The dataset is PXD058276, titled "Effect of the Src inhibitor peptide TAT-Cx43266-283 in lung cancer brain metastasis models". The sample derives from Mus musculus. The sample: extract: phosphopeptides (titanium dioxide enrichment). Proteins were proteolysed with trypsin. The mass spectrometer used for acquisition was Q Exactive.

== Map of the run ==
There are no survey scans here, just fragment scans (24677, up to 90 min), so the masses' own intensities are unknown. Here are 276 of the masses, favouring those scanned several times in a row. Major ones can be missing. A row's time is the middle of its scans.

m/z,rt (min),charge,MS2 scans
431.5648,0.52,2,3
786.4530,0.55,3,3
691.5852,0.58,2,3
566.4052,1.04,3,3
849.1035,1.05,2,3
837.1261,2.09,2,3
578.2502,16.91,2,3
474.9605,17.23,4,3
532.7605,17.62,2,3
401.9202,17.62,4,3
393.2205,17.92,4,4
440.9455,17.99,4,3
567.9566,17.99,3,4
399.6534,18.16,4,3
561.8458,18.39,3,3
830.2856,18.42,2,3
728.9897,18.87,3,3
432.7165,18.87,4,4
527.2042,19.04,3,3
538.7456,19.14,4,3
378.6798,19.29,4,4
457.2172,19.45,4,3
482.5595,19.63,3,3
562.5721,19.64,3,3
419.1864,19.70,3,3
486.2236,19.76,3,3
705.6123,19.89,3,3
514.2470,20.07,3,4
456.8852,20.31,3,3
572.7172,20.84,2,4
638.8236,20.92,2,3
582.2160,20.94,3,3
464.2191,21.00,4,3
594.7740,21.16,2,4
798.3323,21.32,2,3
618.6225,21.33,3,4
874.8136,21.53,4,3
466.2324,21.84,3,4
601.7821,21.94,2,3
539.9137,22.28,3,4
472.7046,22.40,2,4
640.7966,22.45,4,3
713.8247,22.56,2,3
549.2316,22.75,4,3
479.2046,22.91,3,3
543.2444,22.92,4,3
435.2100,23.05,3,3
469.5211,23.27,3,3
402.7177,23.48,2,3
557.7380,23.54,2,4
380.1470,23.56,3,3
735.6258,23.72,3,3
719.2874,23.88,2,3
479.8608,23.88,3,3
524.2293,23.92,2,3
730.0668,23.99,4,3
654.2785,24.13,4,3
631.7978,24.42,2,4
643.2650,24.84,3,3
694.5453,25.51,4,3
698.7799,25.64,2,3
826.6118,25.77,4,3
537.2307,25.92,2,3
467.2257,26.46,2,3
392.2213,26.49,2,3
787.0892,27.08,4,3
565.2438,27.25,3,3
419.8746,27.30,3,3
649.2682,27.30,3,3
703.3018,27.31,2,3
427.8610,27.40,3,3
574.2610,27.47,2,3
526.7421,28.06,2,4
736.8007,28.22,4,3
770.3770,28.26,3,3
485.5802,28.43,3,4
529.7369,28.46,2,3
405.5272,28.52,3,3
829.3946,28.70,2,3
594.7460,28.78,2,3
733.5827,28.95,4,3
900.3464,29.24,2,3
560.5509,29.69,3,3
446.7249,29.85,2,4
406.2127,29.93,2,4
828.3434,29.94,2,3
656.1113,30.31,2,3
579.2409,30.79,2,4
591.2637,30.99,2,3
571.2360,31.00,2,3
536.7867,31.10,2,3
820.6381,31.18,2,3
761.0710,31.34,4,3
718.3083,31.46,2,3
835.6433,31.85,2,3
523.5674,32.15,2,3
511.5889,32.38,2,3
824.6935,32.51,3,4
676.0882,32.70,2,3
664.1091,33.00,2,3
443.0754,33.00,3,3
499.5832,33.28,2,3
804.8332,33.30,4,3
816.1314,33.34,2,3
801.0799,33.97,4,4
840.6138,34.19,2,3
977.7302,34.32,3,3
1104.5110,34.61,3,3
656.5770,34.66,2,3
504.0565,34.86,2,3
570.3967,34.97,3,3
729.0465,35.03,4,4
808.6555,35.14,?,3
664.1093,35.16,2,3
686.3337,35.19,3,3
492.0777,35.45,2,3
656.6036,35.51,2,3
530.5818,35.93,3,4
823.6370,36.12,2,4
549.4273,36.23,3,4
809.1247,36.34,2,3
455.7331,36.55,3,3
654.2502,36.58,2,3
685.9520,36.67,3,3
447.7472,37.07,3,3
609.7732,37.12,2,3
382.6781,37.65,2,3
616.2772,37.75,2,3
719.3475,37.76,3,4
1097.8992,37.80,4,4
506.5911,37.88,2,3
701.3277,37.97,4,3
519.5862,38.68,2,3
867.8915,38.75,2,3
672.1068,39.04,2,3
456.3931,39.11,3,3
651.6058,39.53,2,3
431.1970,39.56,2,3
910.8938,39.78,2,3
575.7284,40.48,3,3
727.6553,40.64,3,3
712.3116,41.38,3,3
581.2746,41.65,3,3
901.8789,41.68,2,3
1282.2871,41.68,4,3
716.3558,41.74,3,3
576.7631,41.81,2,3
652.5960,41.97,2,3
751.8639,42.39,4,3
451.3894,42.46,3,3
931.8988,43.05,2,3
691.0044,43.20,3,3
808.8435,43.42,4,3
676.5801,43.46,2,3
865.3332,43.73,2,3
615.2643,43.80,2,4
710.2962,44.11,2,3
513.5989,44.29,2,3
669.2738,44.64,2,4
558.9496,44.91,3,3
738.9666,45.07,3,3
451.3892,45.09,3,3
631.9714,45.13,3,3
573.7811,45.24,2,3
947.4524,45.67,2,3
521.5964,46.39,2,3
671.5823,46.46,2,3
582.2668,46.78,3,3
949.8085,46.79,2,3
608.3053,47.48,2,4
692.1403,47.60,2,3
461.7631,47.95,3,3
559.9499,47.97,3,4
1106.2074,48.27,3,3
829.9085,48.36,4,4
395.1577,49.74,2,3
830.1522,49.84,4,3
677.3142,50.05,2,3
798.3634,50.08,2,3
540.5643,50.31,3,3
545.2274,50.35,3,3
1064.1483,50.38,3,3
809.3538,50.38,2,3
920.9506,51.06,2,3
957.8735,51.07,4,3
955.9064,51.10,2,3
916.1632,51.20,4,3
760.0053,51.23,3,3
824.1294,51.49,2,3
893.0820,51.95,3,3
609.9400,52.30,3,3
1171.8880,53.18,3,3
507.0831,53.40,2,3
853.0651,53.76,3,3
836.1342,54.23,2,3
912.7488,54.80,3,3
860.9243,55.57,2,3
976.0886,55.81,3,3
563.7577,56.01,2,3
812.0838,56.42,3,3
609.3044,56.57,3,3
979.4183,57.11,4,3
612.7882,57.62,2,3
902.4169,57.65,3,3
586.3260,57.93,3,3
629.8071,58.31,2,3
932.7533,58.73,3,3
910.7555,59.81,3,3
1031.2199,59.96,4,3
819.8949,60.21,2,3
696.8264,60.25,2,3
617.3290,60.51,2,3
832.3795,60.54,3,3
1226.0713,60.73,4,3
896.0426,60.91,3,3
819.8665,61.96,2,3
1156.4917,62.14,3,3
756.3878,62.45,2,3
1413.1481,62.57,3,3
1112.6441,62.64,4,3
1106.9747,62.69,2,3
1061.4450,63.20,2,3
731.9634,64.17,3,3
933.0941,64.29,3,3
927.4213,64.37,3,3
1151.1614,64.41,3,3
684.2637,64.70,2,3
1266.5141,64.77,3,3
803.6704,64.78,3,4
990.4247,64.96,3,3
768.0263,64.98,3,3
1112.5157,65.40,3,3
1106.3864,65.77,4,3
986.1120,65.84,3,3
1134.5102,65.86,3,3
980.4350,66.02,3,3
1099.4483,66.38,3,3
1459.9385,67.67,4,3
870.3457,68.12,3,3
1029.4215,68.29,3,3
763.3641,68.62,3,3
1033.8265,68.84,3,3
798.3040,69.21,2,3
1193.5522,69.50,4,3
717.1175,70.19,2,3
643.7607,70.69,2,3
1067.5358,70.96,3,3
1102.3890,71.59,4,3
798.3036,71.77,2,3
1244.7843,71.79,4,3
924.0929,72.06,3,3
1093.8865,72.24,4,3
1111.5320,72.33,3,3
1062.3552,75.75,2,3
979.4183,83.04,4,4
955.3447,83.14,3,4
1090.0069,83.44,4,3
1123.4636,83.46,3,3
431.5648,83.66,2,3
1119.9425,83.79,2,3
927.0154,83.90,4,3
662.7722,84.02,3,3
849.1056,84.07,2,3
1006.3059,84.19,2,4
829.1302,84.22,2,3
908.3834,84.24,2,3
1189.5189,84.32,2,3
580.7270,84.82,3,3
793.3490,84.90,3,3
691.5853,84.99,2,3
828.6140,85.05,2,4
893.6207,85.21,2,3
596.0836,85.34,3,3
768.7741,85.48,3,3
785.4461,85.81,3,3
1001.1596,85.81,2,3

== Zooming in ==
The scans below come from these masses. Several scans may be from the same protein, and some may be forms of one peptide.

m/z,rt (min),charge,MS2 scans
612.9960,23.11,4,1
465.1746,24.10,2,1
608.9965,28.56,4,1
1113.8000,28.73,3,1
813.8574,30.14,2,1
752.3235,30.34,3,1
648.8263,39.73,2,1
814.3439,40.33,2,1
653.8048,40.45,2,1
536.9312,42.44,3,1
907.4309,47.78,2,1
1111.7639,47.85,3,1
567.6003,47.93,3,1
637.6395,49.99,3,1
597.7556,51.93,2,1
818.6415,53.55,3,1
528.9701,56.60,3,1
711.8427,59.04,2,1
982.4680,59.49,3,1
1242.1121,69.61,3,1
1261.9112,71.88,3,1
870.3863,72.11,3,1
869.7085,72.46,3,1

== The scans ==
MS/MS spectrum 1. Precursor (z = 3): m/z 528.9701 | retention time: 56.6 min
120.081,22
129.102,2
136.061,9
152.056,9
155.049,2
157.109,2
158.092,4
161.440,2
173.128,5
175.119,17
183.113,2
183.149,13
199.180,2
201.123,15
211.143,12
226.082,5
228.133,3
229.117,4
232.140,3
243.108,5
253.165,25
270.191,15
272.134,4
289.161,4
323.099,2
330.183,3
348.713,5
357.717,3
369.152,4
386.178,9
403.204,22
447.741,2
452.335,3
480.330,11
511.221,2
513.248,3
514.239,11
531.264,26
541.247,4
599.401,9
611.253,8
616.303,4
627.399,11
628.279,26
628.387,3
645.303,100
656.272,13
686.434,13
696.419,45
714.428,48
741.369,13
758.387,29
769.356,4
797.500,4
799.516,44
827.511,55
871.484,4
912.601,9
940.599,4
Best hit: LRPLFSLLNQNNR
Confidence in the match: 99%
Protein: 26S proteasome non-ATPase regulatory subunit 5 (Psmd5, Q8BJY1)
Annotated peaks: Imm-F at 120.08 | y1-H2O at 157.11 | y1-NH3 at 158.09 | internal SL-CO at 173.13 | y1 at 175.12 | internal SL-H2O at 183.11 | internal PL-CO at 183.15 | internal SL at 201.12 | internal PL at 211.14 | internal LN at 228.13 | internal NQ at 243.11 | b2-NH3 at 253.17 | b2 at 270.19 | y2-NH3 at 272.13 | y2 at 289.16 | b6-H2O^2 at 348.71 | b6^2 at 357.72 | y3-NH3 at 386.18 | y3 at 403.20 | a4 at 452.34 | b4 at 480.33 | y4-H2O at 513.25 | y4-NH3 at 514.24 | y4 at 531.26 | a5 at 599.40 | b5 at 627.40 | y5-NH3 at 628.28 | y5 at 645.30 | a6 at 686.43 | b6-H2O at 696.42 | b6 at 714.43 | y6-NH3 at 741.37 | y6 at 758.39 | a7 at 799.52 | b7 at 827.51 | y7 at 871.48 | a8 at 912.60 | b8 at 940.60

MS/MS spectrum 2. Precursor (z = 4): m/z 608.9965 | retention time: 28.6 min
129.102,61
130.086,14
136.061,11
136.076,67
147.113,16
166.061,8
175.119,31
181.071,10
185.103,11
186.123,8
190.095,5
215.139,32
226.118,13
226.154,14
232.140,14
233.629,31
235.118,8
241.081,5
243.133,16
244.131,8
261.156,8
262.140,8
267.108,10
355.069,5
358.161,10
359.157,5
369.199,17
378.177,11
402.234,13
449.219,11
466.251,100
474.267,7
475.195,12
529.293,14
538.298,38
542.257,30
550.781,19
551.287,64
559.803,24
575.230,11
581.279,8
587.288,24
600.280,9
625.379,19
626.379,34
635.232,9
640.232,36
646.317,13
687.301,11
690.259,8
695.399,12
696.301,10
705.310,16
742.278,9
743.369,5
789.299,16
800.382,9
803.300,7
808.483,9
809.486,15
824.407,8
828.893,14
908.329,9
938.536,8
Best hit: KGS[Phospho]ATDYQESMDTDKDDPHGR
Confidence in the match: 80%
Other contenders: KGSAT[Phospho]DYQESMDTDKDDPHGR (15%)
The doubt is over which residue is modified.
Protein: Basic helix-loop-helix ARNT-like protein 1 (bmal1b, Q6F6D6)
Annotated peaks for the first candidate: Imm-Y at 136.08 | y1 at 175.12 | y3^2 at 185.10 | b2 at 186.12 | y2 at 232.14 | y4^2 at 233.63 | internal DKD at 359.16 | y3 at 369.20 | y4-NH3 at 449.22 | y4 at 466.25 | b6-H3PO4 at 542.26 | y5 at 581.28 | b6 at 640.23 | y6 at 696.30 | b7-H3PO4 at 705.31 | b7 at 803.30 | y7 at 824.41

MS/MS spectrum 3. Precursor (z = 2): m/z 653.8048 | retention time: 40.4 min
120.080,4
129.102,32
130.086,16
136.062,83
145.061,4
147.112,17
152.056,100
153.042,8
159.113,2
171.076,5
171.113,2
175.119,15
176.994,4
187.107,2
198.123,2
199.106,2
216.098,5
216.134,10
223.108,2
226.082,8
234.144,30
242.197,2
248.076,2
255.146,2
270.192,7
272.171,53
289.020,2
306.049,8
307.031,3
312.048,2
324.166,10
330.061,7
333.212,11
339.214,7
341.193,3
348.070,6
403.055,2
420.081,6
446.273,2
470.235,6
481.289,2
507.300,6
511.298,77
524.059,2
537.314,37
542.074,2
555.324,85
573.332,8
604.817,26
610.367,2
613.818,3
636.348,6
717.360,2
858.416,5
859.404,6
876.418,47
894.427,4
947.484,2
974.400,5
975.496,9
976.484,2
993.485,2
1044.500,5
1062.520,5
Best hit: RIS[Phospho]FSTSDVSK
Confidence in the match: 45%
Other contenders: RISFS[Phospho]TSDVSK (25%); RISFSTS[Phospho]DVSK (15%); RISFST[Phospho]SDVSK (5%)
The doubt is over which residue is modified.
Protein: Myosin IXb (Myo9b, E9PZW8)
Annotated peaks for the first candidate: Imm-F at 120.08 | y1-H2O at 129.10 | y1-NH3 at 130.09 | y1 at 147.11 | y2-H2O at 216.13 | y2 at 234.14 | a2 at 242.20 | b2 at 270.19 | y3 at 333.21 | b3-H3PO4 at 339.21 | precursor-H3PO4^2 at 604.82 | b8-H3PO4 at 876.42 | b8 at 974.40 | b9-H3PO4 at 975.50 | b10-H3PO4 at 1062.52

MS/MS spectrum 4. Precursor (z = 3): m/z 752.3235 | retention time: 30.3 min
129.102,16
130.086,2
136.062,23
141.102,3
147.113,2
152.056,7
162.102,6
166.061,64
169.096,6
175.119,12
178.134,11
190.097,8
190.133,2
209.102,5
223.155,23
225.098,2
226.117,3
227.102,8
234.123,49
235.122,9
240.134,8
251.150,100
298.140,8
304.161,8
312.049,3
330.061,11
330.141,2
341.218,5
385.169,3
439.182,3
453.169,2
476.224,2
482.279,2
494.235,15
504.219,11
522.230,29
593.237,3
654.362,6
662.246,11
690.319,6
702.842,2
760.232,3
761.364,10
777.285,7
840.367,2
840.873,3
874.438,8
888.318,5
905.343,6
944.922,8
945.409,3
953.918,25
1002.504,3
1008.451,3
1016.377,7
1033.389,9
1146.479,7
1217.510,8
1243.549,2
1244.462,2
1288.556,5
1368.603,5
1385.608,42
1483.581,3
Best hit: IHPEASHPAAIQQDS[Phospho]C[Carbamidomethyl]EER
Confidence in the match: 99%
Protein: Protein Niban 1 (Niban1, Q3UW53)
Annotated peaks: internal PA-CO at 141.10 | internal PA at 169.10 | y1 at 175.12 | a2 at 223.16 | internal SH at 225.10 | internal PE at 227.10 | internal PAA at 240.13 | b2 at 251.15 | internal PEA at 298.14 | y2 at 304.16 | internal PEAS at 385.17 | y7-H3PO4^2 at 453.17 | internal PEASH at 522.23 | y4 at 593.24 | y5 at 760.23 | y6-H3PO4 at 777.29 | y15-H3PO4^2 at 840.87 | y7-H3PO4 at 905.34 | y17-H3PO4^2 at 953.92 | y9-H3PO4 at 1146.48 | y10-H3PO4 at 1217.51 | y9 at 1244.46 | y11-H3PO4 at 1288.56 | y12-H3PO4 at 1385.61 | y12 at 1483.58

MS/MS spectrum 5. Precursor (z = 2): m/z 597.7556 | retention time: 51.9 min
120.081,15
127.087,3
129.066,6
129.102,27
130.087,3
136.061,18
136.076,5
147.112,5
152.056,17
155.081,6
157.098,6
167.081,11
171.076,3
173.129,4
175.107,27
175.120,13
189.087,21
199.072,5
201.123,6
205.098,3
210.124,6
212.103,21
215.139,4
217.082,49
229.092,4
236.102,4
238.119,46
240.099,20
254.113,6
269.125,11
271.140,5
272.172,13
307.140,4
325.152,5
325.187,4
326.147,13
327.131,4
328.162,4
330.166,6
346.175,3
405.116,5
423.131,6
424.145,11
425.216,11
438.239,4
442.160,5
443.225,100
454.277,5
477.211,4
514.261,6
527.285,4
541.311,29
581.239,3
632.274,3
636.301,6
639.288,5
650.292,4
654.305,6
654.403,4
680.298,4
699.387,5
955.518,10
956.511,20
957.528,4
Best hit: SELPS[Phospho]SAPGGGGV
Confidence in the match: 60%
Other contenders: SELPSS[Phospho]APGGGGV (40%)
The doubt is over which residue is modified.
Protein: FXYD domain-containing ion transport regulator 7 (Fxyd7, P59648)
Annotated peaks for the first candidate: y2-H2O at 157.10 | y2 at 175.11 | a2 at 189.09 | b2-H2O at 199.07 | internal PGG at 212.10 | b2 at 217.08 | internal GGGG at 229.09 | internal PGGG at 269.13 | y4-H2O at 271.14 | internal PGGGG at 326.15 | b3 at 330.17 | y5 at 346.18 | internal PS[Phospho]SA at 423.13 | y6 at 443.23 | y7 at 514.26 | b7-H3PO4 at 654.31

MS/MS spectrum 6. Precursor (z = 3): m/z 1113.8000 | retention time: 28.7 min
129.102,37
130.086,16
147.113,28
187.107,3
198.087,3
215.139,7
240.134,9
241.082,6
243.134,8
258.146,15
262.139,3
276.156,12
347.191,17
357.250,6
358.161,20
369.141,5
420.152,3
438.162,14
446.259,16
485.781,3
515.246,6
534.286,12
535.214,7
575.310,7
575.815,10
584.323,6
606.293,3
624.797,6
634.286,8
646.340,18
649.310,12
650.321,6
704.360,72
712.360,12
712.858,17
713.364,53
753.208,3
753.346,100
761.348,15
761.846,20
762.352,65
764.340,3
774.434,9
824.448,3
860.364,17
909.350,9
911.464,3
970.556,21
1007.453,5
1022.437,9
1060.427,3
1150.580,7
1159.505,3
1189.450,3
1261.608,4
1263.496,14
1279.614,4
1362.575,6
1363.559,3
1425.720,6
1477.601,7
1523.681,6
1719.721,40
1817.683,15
Best hit: no reliable match

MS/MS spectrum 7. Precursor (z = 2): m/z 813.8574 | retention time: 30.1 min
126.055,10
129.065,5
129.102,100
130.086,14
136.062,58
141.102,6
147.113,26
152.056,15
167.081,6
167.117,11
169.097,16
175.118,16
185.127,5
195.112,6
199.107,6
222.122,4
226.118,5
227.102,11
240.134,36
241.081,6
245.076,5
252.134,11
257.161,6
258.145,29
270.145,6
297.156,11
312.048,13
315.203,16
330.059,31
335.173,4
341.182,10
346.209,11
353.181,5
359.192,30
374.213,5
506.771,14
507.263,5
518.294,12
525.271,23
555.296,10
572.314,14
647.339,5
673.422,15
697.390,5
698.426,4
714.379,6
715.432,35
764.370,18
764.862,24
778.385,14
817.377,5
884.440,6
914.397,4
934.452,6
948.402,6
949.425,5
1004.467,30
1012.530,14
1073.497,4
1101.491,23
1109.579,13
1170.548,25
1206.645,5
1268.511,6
Best hit: KETPS[Phospho]PEMETAAQK
Confidence in the match: 99%
Protein: Myosin IXb (Myo9b, E9PZW8)
Annotated peaks: y1-H2O at 129.10 | y1-NH3 at 130.09 | y1 at 147.11 | b2-H2O at 240.13 | y2-H2O at 257.16 | b2 at 258.15 | b3-H2O at 341.18 | y3 at 346.21 | b3 at 359.19 | y5 at 518.29 | b5-H3PO4 at 525.27 | y6 at 647.34 | precursor-H3PO4^2 at 764.86 | y7 at 778.39 | y9 at 1004.47 | y10-H3PO4 at 1073.50 | y11-H3PO4 at 1170.55 | y11 at 1268.51

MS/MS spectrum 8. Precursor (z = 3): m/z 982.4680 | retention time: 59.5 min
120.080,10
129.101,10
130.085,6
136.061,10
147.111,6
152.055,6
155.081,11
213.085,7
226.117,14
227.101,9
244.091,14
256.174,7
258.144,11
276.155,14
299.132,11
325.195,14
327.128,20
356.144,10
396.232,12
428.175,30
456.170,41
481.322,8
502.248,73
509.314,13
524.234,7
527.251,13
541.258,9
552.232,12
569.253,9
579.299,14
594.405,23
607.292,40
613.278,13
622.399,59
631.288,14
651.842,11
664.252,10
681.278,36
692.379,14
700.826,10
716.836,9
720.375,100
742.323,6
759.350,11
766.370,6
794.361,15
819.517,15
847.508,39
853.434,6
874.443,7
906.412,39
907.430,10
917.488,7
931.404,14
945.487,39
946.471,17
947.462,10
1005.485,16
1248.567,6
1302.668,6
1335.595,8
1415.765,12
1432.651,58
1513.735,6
Best hit: RVS[Phospho]AILPGAPDNELPSNEVFQEPEEK
Confidence in the match: 99%
Protein: Protein Niban 1 (Niban1, Q3UW53)
Annotated peaks: b2-NH3^2 at 120.08 | y1-H2O at 129.10 | y1-NH3 at 130.09 | y1 at 147.11 | internal PG at 155.08 | internal PD at 213.09 | internal PGA at 226.12 | internal EP at 227.10 | internal NE at 244.09 | b2 at 256.17 | y2-H2O at 258.14 | y2 at 276.16 | internal PSN at 299.13 | b3-H3PO4 at 325.20 | internal PDN at 327.13 | internal EPE at 356.14 | b4-H3PO4 at 396.23 | internal PSNE at 428.18 | internal PDNE at 456.17 | y4 at 502.25 | b5-H3PO4 at 509.31 | internal PDNEL at 569.25 | a5 at 579.30 | b5 at 607.29 | y5-H2O at 613.28 | b6-H3PO4 at 622.40 | y5 at 631.29 | b13-H3PO4^2 at 651.84 | a6 at 692.38 | b13^2 at 700.83 | y12^2 at 716.84 | b6 at 720.38 | y6-NH3 at 742.32 | y6 at 759.35 | b9-H3PO4 at 847.51 | b8 at 874.44 | y7 at 906.41 | a9 at 917.49 | b9 at 945.49 | y8 at 1005.49 | y10 at 1248.57 | b13-H3PO4 at 1302.67 | y11 at 1335.60 | b14-H3PO4 at 1415.77 | y12 at 1432.65 | b14 at 1513.74

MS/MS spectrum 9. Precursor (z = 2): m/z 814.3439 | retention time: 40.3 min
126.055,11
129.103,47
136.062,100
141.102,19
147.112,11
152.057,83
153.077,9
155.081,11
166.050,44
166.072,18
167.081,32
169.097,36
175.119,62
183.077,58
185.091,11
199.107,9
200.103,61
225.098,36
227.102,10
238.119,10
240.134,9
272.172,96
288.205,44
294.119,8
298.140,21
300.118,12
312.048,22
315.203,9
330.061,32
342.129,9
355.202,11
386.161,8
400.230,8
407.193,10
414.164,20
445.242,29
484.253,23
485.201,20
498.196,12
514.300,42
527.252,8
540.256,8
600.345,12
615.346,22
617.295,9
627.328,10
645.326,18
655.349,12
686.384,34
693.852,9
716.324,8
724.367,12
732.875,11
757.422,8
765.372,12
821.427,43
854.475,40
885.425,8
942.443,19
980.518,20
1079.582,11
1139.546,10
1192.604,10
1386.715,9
Best hit: not identified

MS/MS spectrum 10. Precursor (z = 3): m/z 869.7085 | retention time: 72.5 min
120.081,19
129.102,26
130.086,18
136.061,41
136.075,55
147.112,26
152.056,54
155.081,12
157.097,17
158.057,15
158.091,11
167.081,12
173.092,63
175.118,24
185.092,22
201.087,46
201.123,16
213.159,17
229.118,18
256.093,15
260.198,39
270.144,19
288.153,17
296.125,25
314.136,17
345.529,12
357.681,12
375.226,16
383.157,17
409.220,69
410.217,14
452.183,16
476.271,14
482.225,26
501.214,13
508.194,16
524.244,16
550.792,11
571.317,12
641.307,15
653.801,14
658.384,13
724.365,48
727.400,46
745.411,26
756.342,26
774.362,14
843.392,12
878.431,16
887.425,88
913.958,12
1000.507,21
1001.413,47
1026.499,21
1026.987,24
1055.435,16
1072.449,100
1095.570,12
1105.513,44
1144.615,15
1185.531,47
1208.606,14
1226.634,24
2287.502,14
Best hit: HNLFEDNMALPSES[Phospho]VSS[Phospho]LTDLK
Confidence in the match: 60%
Other contenders: HNLFEDNMALPS[Phospho]ESVSS[Phospho]LTDLK (25%); HNLFEDNMALPSES[Phospho]VS[Phospho]SLTDLK (5%); HNLFEDNMALPS[Phospho]ESVS[Phospho]SLTDLK (5%)
The doubt is over which residue is modified.
Protein: Protein Niban 1 (Niban1, Q3UW53)
Annotated peaks for the first candidate: Imm-F at 120.08 | y1-H2O at 129.10 | y1-NH3 at 130.09 | y1 at 147.11 | y2 at 260.20 | internal PSE-H2O at 296.13 | internal PSE at 314.14 | y3 at 375.23 | y4 at 476.27 | b8^2 at 501.21 | b5 at 641.31 | y6-H3PO4 at 658.38 | y7-H3PO4 at 745.41 | b6 at 756.34 | y7 at 843.39 | b8 at 1001.41 | b9-NH3 at 1055.44 | b9 at 1072.45 | b10 at 1185.53

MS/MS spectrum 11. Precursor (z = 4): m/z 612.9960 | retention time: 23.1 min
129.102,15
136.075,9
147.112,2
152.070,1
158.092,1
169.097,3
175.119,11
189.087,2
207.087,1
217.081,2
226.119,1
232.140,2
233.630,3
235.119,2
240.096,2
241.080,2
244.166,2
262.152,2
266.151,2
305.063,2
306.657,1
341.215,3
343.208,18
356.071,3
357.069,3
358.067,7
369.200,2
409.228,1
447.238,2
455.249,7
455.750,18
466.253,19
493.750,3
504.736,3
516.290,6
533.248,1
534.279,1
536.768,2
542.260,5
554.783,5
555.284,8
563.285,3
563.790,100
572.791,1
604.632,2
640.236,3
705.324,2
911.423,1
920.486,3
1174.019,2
Best hit: KGS[Phospho]ATDYQESM[Oxidation]DTDKDDPHGR
Confidence in the match: 70%
Other contenders: KGSAT[Phospho]DYQESM[Oxidation]DTDKDDPHGR (20%)
The doubt is over which residue is modified.
Protein: Basic helix-loop-helix ARNT-like protein 1 (bmal1b, Q6F6D6)
Annotated peaks for the first candidate: Imm-Y at 136.08 | y1-NH3 at 158.09 | b2-NH3 at 169.10 | y1 at 175.12 | y2 at 232.14 | y4^2 at 233.63 | y3 at 369.20 | y4 at 466.25 | b6-H3PO4 at 542.26 | b6 at 640.24 | b7-H3PO4 at 705.32

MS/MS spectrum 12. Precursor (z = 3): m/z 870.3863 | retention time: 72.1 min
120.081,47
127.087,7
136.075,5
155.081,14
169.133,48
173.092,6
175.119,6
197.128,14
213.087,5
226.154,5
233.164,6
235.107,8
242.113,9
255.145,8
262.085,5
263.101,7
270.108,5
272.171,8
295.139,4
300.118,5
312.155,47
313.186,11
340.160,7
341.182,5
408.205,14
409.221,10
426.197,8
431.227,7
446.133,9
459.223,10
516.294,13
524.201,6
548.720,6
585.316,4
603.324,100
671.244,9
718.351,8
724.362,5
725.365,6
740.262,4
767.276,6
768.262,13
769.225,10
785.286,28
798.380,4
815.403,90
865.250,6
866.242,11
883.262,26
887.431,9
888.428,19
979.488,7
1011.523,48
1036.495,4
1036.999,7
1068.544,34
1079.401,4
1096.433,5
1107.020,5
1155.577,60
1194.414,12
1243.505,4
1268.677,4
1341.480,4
Best hit: TC[Carbamidomethyl]DS[Phospho]PQNPVDFISGPVPDSPFPR
Confidence in the match: 95%
Protein: Ubiquitin carboxyl-terminal hydrolase 10 (Usp10, P52479)
Annotated peaks: Imm-F at 120.08 | internal GP-CO at 127.09 | internal GP at 155.08 | internal PV-CO at 169.13 | y1 at 175.12 | internal PV at 197.13 | internal PD at 213.09 | internal DF-CO at 235.11 | internal SGP at 242.11 | y2-NH3 at 255.15 | b2 at 262.09 | internal DF at 263.10 | y2 at 272.17 | internal PDS at 300.12 | internal PVD at 312.16 | internal PQN at 340.16 | internal SGPV at 341.18 | y7^2 at 408.21 | internal NPVD at 426.20 | b4-H3PO4 at 446.13 | internal PVDF at 459.22 | y4 at 516.29 | y5-H2O at 585.32 | y5 at 603.32 | b6-H3PO4 at 671.24 | y6 at 718.35 | b6 at 769.23 | b7-H3PO4 at 785.29 | y7-NH3 at 798.38 | y7 at 815.40 | b7-H2O at 865.25 | b7-NH3 at 866.24 | b7 at 883.26 | y9 at 1011.52 | y10 at 1068.54 | b10-H3PO4 at 1096.43 | y11 at 1155.58 | b10 at 1194.41 | b11-H3PO4 at 1243.51 | b11 at 1341.48

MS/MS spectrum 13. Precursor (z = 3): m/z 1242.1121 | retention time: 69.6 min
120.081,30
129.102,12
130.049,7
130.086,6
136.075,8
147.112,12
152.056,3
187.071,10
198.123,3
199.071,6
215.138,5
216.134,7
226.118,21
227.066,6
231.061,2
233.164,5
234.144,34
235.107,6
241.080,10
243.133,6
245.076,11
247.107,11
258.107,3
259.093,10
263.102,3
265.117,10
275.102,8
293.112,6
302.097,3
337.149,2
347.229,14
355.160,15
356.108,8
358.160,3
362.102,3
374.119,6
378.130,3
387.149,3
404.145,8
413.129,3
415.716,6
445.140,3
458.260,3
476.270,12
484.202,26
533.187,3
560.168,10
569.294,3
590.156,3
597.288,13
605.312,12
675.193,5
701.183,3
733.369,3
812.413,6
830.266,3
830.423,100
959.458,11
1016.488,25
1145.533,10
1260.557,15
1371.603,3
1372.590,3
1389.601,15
Best hit: EYEEDDDDEYDS[Phospho]EMDDFIEDEGEPQEEISK
Confidence in the match: 80%
Other contenders: EYEEDDDDEY[Phospho]DSEMDDFIEDEGEPQEEISK (10%)
The doubt is over which residue is modified.
Protein: Protein SPT2 homolog (Spty2d1, Q68FG3)
Annotated peaks for the first candidate: Imm-F at 120.08 | y1-H2O at 129.10 | y1-NH3 at 130.09 | Imm-Y at 136.08 | y1 at 147.11 | internal EG at 187.07 | internal PQ-CO at 198.12 | internal IE-CO at 215.14 | y2-H2O at 216.13 | internal PQ at 226.12 | internal ED-H2O at 227.07 | internal DD at 231.06 | y2 at 234.14 | internal DF-CO at 235.11 | internal EE-H2O at 241.08 | internal IE at 243.13 | internal ED at 245.08 | internal QE at 258.11 | internal EE at 259.09 | internal DF at 263.10 | a2 at 265.12 | b2-H2O at 275.10 | b2 at 293.11 | internal DEG at 302.10 | internal EPQ-H2O at 337.15 | y3 at 347.23 | internal EPQ at 355.16 | internal EED-H2O at 356.11 | internal IED at 358.16 | internal MDD at 362.10 | internal EED at 374.12 | internal DDF at 378.13 | internal QEE at 387.15 | b3-H2O at 404.15 | y7^2 at 415.72 | y4-H2O at 458.26 | y4 at 476.27 | internal EPQE at 484.20 | b4-H2O at 533.19 | internal PQEEI at 597.29 | y5 at 605.31 | y6 at 733.37 | y7-H2O at 812.41 | y7 at 830.42 | y8 at 959.46 | y9 at 1016.49 | y10 at 1145.53 | y11 at 1260.56 | y12 at 1389.60

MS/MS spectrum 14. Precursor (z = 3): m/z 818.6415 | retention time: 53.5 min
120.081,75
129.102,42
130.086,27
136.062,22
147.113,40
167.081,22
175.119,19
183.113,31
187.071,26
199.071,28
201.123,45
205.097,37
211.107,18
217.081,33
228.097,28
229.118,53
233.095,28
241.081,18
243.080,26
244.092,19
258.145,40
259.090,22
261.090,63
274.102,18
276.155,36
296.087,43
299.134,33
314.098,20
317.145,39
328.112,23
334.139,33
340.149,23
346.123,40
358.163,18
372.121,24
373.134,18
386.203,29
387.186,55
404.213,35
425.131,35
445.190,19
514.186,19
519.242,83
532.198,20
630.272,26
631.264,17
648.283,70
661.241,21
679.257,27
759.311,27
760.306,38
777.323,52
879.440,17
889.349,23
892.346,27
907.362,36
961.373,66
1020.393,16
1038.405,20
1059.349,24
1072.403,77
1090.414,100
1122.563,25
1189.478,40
Best hit: FGESEEVEMEVES[Phospho]DEEDQEK
Confidence in the match: 99%
Protein: Splicing factor 3A subunit 1 (Sf3a1, Q8K4Z5)
Annotated peaks: Imm-F at 120.08 | y1-H2O at 129.10 | y1-NH3 at 130.09 | y1 at 147.11 | internal GE at 187.07 | internal ES-H2O at 199.07 | internal EV-CO at 201.12 | b2 at 205.10 | internal EV-H2O at 211.11 | internal ES at 217.08 | internal EV at 229.12 | internal EM-CO at 233.10 | internal EE-H2O at 241.08 | internal EM-H2O at 243.08 | internal DQ at 244.09 | y2-H2O at 258.15 | internal EE at 259.09 | internal EM at 261.09 | internal GES at 274.10 | y2 at 276.16 | internal ESE-H2O at 328.11 | b3 at 334.14 | internal EEV-H2O at 340.15 | internal ESE at 346.12 | internal EEV at 358.16 | internal EDQ at 373.13 | y3-H2O at 386.20 | y3-NH3 at 387.19 | y3 at 404.21 | internal SEEV at 445.19 | y4 at 519.24 | b5-H2O at 532.20 | y5-H2O at 630.27 | y5 at 648.28 | b6-H2O at 661.24 | b6 at 679.26 | y6-H2O at 759.31 | b7-H2O at 760.31 | y6 at 777.32 | b8-H2O at 889.35 | y7 at 892.35 | b8 at 907.36 | y8-H3PO4 at 961.37 | b9-H2O at 1020.39 | b9 at 1038.41 | y8 at 1059.35 | y9-H3PO4 at 1090.41 | y10-H3PO4 at 1189.48

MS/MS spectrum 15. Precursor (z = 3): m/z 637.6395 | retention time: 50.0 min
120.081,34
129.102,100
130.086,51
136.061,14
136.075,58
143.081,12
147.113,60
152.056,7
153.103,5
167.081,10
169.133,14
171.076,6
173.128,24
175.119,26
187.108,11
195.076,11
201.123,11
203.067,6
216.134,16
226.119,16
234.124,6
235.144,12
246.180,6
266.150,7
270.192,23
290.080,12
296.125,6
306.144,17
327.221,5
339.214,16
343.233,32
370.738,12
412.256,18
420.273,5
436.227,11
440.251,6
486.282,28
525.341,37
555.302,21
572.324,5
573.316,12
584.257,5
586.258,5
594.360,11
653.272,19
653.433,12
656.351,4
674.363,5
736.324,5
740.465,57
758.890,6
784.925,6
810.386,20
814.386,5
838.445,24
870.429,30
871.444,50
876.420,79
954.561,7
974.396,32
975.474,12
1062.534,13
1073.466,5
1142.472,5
Best hit: RIS[Phospho]FSTSDVSKLS[Phospho]PVK
Confidence in the match: 98%
Protein: Myosin IXb (Myo9b, E9PZW8)
Annotated peaks: Imm-F at 120.08 | y1-H2O at 129.10 | y1-NH3 at 130.09 | y1 at 147.11 | internal VS at 187.11 | internal SD at 203.07 | internal SK at 216.13 | y2 at 246.18 | b2 at 270.19 | y6-H3PO4^2 at 327.22 | b3-H3PO4 at 339.21 | y3 at 343.23 | y7-H3PO4^2 at 370.74 | y4-H3PO4 at 412.26 | y8-H3PO4^2 at 420.27 | b4-H3PO4 at 486.28 | y5-H3PO4 at 525.34 | b5-H3PO4 at 573.32 | b4 at 584.26 | y6-H3PO4 at 653.43 | b6-H3PO4 at 674.36 | y7-H3PO4 at 740.47 | y7 at 838.45 | b8-H3PO4 at 876.42 | y9-H3PO4 at 954.56 | b8 at 974.40 | b9 at 1073.47

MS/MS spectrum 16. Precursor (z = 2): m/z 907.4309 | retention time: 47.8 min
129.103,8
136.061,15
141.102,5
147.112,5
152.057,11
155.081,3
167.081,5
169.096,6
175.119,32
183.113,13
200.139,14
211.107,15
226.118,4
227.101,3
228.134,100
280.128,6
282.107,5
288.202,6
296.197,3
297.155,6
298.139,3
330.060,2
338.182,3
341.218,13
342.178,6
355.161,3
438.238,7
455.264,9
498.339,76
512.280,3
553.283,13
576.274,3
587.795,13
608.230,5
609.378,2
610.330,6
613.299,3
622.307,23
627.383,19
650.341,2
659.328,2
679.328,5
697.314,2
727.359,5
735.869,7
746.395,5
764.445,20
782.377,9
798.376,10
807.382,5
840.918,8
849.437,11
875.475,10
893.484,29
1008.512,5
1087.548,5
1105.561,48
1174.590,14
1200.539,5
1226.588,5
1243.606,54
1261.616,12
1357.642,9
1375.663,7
Best hit: LNINSS[Phospho]PDEHEPLLR
Confidence in the match: 99%
Protein: Bone morphogenetic protein receptor type-2 (Bmpr2, O35607)
Annotated peaks: y1 at 175.12 | a2 at 200.14 | b2-NH3 at 211.11 | internal EP at 227.10 | b2 at 228.13 | y2 at 288.20 | b3 at 341.22 | internal NIN at 342.18 | b4-NH3 at 438.24 | b4 at 455.26 | y4 at 498.34 | y9^2 at 553.28 | y10-H3PO4^2 at 587.80 | internal PDEHE at 608.23 | y5 at 627.38 | y6 at 764.45 | y7-H2O at 875.48 | y7 at 893.48 | y8 at 1008.51 | y9-H2O at 1087.55 | y9 at 1105.56 | y10-H3PO4 at 1174.59 | y11-H3PO4 at 1261.62 | y12-H3PO4 at 1375.66

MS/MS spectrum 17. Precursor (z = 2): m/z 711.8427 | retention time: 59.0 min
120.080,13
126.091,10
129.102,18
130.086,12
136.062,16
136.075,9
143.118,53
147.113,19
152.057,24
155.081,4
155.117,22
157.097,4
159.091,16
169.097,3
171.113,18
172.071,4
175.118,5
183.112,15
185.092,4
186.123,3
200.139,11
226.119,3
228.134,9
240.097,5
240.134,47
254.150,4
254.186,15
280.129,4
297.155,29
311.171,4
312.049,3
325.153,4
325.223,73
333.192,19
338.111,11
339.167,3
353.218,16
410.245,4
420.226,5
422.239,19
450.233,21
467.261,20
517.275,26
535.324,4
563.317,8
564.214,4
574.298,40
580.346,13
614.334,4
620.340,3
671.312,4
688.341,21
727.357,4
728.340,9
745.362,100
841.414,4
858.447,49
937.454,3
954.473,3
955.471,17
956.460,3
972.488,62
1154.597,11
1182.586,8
Best hit: AVS[Phospho]LNLGNGPSWK
Confidence in the match: 99%
Protein: Protein PIMREG (Pimreg, Q8BFY7)
Annotated peaks: y1-H2O at 129.10 | y1-NH3 at 130.09 | a2 at 143.12 | y1 at 147.11 | internal GP at 155.08 | internal PS-CO at 157.10 | Imm-W at 159.09 | b2 at 171.11 | internal GN at 172.07 | internal PS at 185.09 | internal LN-CO at 200.14 | internal LN at 228.13 | b3-H3PO4 at 240.13 | y2 at 333.19 | b3 at 338.11 | b4-H3PO4 at 353.22 | y3 at 420.23 | b5-H3PO4 at 467.26 | y4 at 517.28 | y5 at 574.30 | b6-H3PO4 at 580.35 | y6-NH3 at 671.31 | y6 at 688.34 | y7-H2O at 727.36 | y7-NH3 at 728.34 | y7 at 745.36 | y8-NH3 at 841.41 | y8 at 858.45 | y9-H2O at 954.47 | y9-NH3 at 955.47 | y9 at 972.49 | y11-H3PO4 at 1154.60

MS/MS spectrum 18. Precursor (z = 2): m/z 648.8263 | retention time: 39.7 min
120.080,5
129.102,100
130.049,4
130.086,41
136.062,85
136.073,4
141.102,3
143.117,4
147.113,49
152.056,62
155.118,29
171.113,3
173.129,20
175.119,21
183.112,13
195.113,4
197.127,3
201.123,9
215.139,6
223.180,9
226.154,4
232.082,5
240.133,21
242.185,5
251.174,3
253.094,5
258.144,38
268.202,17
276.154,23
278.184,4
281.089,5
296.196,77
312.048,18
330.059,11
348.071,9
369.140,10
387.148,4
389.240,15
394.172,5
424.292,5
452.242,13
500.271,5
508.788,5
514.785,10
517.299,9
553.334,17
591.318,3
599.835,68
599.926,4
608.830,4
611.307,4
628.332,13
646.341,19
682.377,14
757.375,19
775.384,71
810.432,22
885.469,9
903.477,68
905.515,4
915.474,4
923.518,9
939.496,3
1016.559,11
Best hit: S[Phospho]LLKEEQLEK
Confidence in the match: 99%
Protein: Protein PIMREG (Pimreg, Q8BFY7)
Annotated peaks: y1-H2O at 129.10 | y1-NH3 at 130.09 | y1 at 147.11 | b2-H3PO4 at 183.11 | internal LK at 242.19 | a2 at 253.09 | y2-H2O at 258.14 | y2 at 276.15 | b2 at 281.09 | b3-H3PO4 at 296.20 | internal EEQ-H2O at 369.14 | internal EEQ at 387.15 | y3 at 389.24 | b3 at 394.17 | b4-H3PO4 at 424.29 | y7^2 at 452.24 | y4-NH3 at 500.27 | y8^2 at 508.79 | y4 at 517.30 | b5-H3PO4 at 553.33 | precursor-H3PO4^2 at 599.84 | y5-H2O at 628.33 | y5 at 646.34 | b6-H3PO4 at 682.38 | y6-H2O at 757.38 | y6 at 775.38 | b7-H3PO4 at 810.43 | y7-H2O at 885.47 | y7 at 903.48 | b8-H3PO4 at 923.52 | y8 at 1016.56

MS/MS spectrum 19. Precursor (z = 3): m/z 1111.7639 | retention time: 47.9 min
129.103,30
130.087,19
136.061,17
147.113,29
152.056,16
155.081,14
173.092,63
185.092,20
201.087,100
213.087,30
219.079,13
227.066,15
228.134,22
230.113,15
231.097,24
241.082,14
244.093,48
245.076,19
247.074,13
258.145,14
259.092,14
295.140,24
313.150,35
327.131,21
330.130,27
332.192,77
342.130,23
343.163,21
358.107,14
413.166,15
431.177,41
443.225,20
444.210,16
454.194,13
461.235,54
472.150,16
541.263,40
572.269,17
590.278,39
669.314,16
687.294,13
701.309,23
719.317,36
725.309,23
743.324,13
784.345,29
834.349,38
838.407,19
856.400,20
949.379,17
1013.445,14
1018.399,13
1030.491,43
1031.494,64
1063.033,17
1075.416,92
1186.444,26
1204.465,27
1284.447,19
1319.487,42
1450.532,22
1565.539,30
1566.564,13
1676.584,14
Best hit: AEETPSQLDQDTQVQDMDEGS[Phospho]DDEEEGQK
Confidence in the match: 99%
Protein: Splicing factor 3A subunit 1 (Sf3a1, Q8K4Z5)
Annotated peaks: y1-H2O at 129.10 | y1-NH3 at 130.09 | y1 at 147.11 | a2 at 173.09 | internal PS at 185.09 | b2 at 201.09 | internal ET-H2O at 213.09 | internal DM-CO at 219.08 | internal DE-H2O at 227.07 | internal QV at 228.13 | internal TQ at 230.11 | internal ET at 231.10 | internal EE-H2O at 241.08 | internal DQ at 244.09 | internal DE at 245.08 | internal DM at 247.07 | y2-NH3 at 258.15 | internal EE at 259.09 | internal PSQ-H2O at 295.14 | internal PSQ at 313.15 | b3 at 330.13 | y3 at 332.19 | internal VQD at 343.16 | b4-H2O at 413.17 | b4 at 431.18 | y4-H2O at 443.23 | y4-NH3 at 444.21 | y4 at 461.24 | internal PSQLD at 541.26 | y5-H2O at 572.27 | y5 at 590.28 | y6-H2O at 701.31 | y6 at 719.32 | b7-H2O at 725.31 | b7 at 743.32 | y7 at 834.35 | b8 at 856.40 | y8 at 949.38 | y9-H3PO4 at 1018.40 | y10-H3PO4 at 1075.42 | y11-H3PO4 at 1204.47 | y12-H3PO4 at 1319.49 | y13-H3PO4 at 1450.53 | y14-H3PO4 at 1565.54

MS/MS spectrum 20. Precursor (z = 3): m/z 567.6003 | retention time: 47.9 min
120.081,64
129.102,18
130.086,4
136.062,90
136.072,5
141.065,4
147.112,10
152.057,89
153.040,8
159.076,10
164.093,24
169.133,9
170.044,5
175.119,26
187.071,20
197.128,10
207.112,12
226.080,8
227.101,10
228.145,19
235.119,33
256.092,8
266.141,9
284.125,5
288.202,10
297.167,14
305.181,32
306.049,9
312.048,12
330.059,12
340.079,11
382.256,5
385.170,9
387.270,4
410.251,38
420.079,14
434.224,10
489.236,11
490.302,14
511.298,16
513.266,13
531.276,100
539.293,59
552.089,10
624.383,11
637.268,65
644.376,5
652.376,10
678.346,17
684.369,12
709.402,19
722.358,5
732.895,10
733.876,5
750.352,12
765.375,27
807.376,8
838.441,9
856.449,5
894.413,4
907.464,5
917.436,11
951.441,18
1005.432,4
Best hit: RAS[Phospho]LEIGESFPEGTK
Confidence in the match: 99%
Protein: Myosin IXb (Myo9b, E9PZW8)
Annotated peaks: Imm-F at 120.08 | y1-H2O at 129.10 | y1-NH3 at 130.09 | internal GT-H2O at 141.07 | y1 at 147.11 | internal GT at 159.08 | internal GE at 187.07 | internal PE at 227.10 | b2 at 228.15 | y5^2 at 266.14 | internal PEG at 284.13 | b3-H3PO4 at 297.17 | y3 at 305.18 | internal PEGT at 385.17 | b4-H3PO4 at 410.25 | y4 at 434.22 | y5-H2O at 513.27 | y5 at 531.28 | b5-H3PO4 at 539.29 | b5 at 637.27 | b6-H3PO4 at 652.38 | y6 at 678.35 | b7-H3PO4 at 709.40 | a6 at 722.36 | b6 at 750.35 | y7 at 765.38 | b7 at 807.38 | b8-H3PO4 at 838.44 | y8 at 894.41 | y9 at 951.44 | b9-H2O at 1005.43

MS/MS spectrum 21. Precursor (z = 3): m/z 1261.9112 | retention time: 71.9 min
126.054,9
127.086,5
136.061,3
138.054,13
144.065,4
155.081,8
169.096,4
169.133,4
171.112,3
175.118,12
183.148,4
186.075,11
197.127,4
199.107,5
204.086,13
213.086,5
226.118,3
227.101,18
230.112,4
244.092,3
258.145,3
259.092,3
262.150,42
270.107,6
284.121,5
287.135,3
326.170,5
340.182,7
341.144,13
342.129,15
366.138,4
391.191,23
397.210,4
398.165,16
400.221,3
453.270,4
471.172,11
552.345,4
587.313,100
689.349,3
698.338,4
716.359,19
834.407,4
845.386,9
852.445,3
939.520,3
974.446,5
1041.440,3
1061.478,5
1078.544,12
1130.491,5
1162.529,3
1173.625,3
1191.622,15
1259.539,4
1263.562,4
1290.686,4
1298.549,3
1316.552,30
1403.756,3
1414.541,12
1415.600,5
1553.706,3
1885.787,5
Best hit: VPELLGPEDQLVLGPDQPEDEVGES[Phospho]SEEEPVESR
Confidence in the match: 85%
Other contenders: VPELLGPEDQLVLGPDQPEDEVGESS[Phospho]EEEPVESR (5%)
The doubt is over which residue is modified.
Protein: Caveolae-associated protein 3 (Cavin3, Q91VJ2)
Annotated peaks for the first candidate: internal GP-CO at 127.09 | internal GP at 155.08 | a2 at 169.13 | internal LG at 171.11 | y1 at 175.12 | b2 at 197.13 | internal PE-CO at 199.11 | internal PD at 213.09 | internal QP at 226.12 | internal PE at 227.10 | internal DQ at 244.09 | internal EE at 259.09 | y2 at 262.15 | internal GPD at 270.11 | internal GPE at 284.12 | b3 at 326.17 | internal PDQ at 341.14 | internal PED at 342.13 | y3 at 391.19 | internal LGPE at 397.21 | internal GPDQ at 398.17 | internal PELL at 453.27 | internal PEDE at 471.17 | b5 at 552.35 | y5 at 587.31 | y6-H2O at 698.34 | y6 at 716.36 | y7 at 845.39 | y8 at 974.45 | y9 at 1061.48 | b10 at 1078.54 | y10-H3PO4 at 1130.49 | b11-H2O at 1173.63 | b11 at 1191.62 | y11-H3PO4 at 1259.54 | b12 at 1290.69 | y12-H3PO4 at 1316.55 | b13 at 1403.76 | y12 at 1414.54 | y17-H3PO4 at 1885.79

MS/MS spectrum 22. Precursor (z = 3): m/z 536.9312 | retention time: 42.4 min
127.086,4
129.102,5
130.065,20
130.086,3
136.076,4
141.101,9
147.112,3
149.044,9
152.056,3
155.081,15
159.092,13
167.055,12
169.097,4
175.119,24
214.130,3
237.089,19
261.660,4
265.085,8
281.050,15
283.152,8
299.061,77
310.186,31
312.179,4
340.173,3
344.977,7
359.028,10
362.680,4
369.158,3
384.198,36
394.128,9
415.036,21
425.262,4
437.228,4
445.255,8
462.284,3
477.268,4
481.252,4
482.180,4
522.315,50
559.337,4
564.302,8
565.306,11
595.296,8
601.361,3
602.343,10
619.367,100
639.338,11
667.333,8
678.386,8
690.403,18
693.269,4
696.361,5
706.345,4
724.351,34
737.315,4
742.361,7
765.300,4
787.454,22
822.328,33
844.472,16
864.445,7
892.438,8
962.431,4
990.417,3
Best hit: RGS[Phospho]TPWGPAPPLHR
Confidence in the match: 55%
Other contenders: RGST[Phospho]PWGPAPPLHR (45%)
The doubt is over which residue is modified.
Protein: GTP-binding protein RAD (Rrad, O88667)
Annotated peaks for the first candidate: internal GP-CO at 127.09 | internal PA-CO at 141.10 | internal GP at 155.08 | Imm-W at 159.09 | internal PA at 169.10 | y1 at 175.12 | b2 at 214.13 | y4^2 at 261.66 | b3-H3PO4 at 283.15 | y5^2 at 310.19 | y2 at 312.18 | b7-H3PO4^2 at 362.68 | b4-H3PO4 at 384.20 | y3 at 425.26 | internal PPLH at 445.26 | b5-H3PO4 at 481.25 | b4 at 482.18 | y4 at 522.32 | y10^2 at 564.30 | y5-NH3 at 602.34 | y5 at 619.37 | b6-H3PO4 at 667.33 | y6 at 690.40 | b7-H3PO4 at 724.35 | a6 at 737.32 | b6 at 765.30 | y7 at 787.45 | b7 at 822.33 | y8 at 844.47 | b9-H3PO4 at 892.44 | b9 at 990.42

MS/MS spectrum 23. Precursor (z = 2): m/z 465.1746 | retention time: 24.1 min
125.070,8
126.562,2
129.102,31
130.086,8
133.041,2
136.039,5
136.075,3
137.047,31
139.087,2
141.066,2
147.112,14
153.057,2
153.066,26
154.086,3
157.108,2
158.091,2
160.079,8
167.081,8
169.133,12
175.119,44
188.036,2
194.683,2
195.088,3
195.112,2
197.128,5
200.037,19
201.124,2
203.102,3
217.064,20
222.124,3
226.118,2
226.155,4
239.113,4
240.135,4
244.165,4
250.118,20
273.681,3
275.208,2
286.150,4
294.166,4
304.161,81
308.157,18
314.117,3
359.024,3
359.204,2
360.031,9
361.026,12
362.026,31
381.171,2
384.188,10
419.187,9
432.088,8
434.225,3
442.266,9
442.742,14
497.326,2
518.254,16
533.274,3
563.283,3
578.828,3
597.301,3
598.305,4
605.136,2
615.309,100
Best hit: S[Phospho]M[Oxidation]PVDER
Confidence in the match: 99%
Protein: GTP-binding protein RAD (Rrad, O88667)
Annotated peaks: y1-H2O at 157.11 | y1-NH3 at 158.09 | internal PV-CO at 169.13 | y1 at 175.12 | internal PV at 197.13 | b2-H3PO4 at 217.06 | y2-H2O at 286.15 | y2 at 304.16 | y5^2 at 308.16 | b3-H3PO4 at 314.12 | y3 at 419.19 | y4 at 518.25 | y5-H2O at 597.30 | y5 at 615.31

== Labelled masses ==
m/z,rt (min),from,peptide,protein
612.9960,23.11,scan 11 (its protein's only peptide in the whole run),KGS[Phospho]ATDYQESM[Oxidation]DTDKDDPHGR (site uncertain),bmal1b (rests on one peptide)
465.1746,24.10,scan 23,S[Phospho]M[Oxidation]PVDER,Rrad
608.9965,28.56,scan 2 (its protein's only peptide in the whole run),KGS[Phospho]ATDYQESMDTDKDDPHGR (site uncertain),bmal1b (rests on one peptide)
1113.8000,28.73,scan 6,no label,-
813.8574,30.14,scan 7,KETPS[Phospho]PEMETAAQK,Myo9b
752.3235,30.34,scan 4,IHPEASHPAAIQQDS[Phospho]C[Carbamidomethyl]EER,Niban1
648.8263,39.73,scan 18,S[Phospho]LLKEEQLEK,Pimreg
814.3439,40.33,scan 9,no label,-
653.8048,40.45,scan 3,RIS[Phospho]FSTSDVSK (site uncertain),Myo9b
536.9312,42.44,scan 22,RGS[Phospho]TPWGPAPPLHR (site uncertain),Rrad
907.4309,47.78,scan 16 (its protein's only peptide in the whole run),LNINSS[Phospho]PDEHEPLLR,Bmpr2 (rests on one peptide)
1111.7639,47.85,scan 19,AEETPSQLDQDTQVQDMDEGS[Phospho]DDEEEGQK,Sf3a1
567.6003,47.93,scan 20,RAS[Phospho]LEIGESFPEGTK,Myo9b
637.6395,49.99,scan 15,RIS[Phospho]FSTSDVSKLS[Phospho]PVK,Myo9b
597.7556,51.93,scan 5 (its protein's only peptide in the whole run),SELPS[Phospho]SAPGGGGV (site uncertain),Fxyd7 (rests on one peptide)
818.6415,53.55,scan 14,FGESEEVEMEVES[Phospho]DEEDQEK,Sf3a1
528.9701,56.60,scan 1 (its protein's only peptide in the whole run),LRPLFSLLNQNNR,Psmd5 (rests on one peptide)
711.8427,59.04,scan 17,AVS[Phospho]LNLGNGPSWK,Pimreg
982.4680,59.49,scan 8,RVS[Phospho]AILPGAPDNELPSNEVFQEPEEK,Niban1
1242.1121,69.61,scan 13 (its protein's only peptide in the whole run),EYEEDDDDEYDS[Phospho]EMDDFIEDEGEPQEEISK (site uncertain),Spty2d1 (rests on one peptide)
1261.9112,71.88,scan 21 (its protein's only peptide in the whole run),VPELLGPEDQLVLGPDQPEDEVGES[Phospho]SEEEPVESR (site uncertain),Cavin3 (rests on one peptide)
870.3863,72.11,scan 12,TC[Carbamidomethyl]DS[Phospho]PQNPVDFISGPVPDSPFPR,Usp10
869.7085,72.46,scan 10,HNLFEDNMALPSES[Phospho]VSS[Phospho]LTDLK (site uncertain),Niban1

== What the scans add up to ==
- Scans 3, 7, 15 and 20: 4 peptides of Myosin IXb (Myo9b, E9PZW8). These scans cover residues 1109-1122, 1173-1187 and 1334-1349 of its 2128 residues.
- Scans 4, 8 and 10: 3 peptides of Protein Niban 1 (Niban1, Q3UW53). These scans cover residues 565-586, 599-624 and 741-759 of its 926 residues.
- Scans 14 and 19: 2 peptides of Splicing factor 3A subunit 1 (Sf3a1, Q8K4Z5). These scans cover residues 317-365 of its 791 residues.
- Scans 17 and 18: 2 peptides of Protein PIMREG (Pimreg, Q8BFY7). These scans cover residues 16-25 and 56-68 of its 231 residues.
- Scans 22 and 23: 2 peptides of GTP-binding protein RAD (Rrad, O88667). These scans cover residues 24-37 and 39-45 of its 308 residues.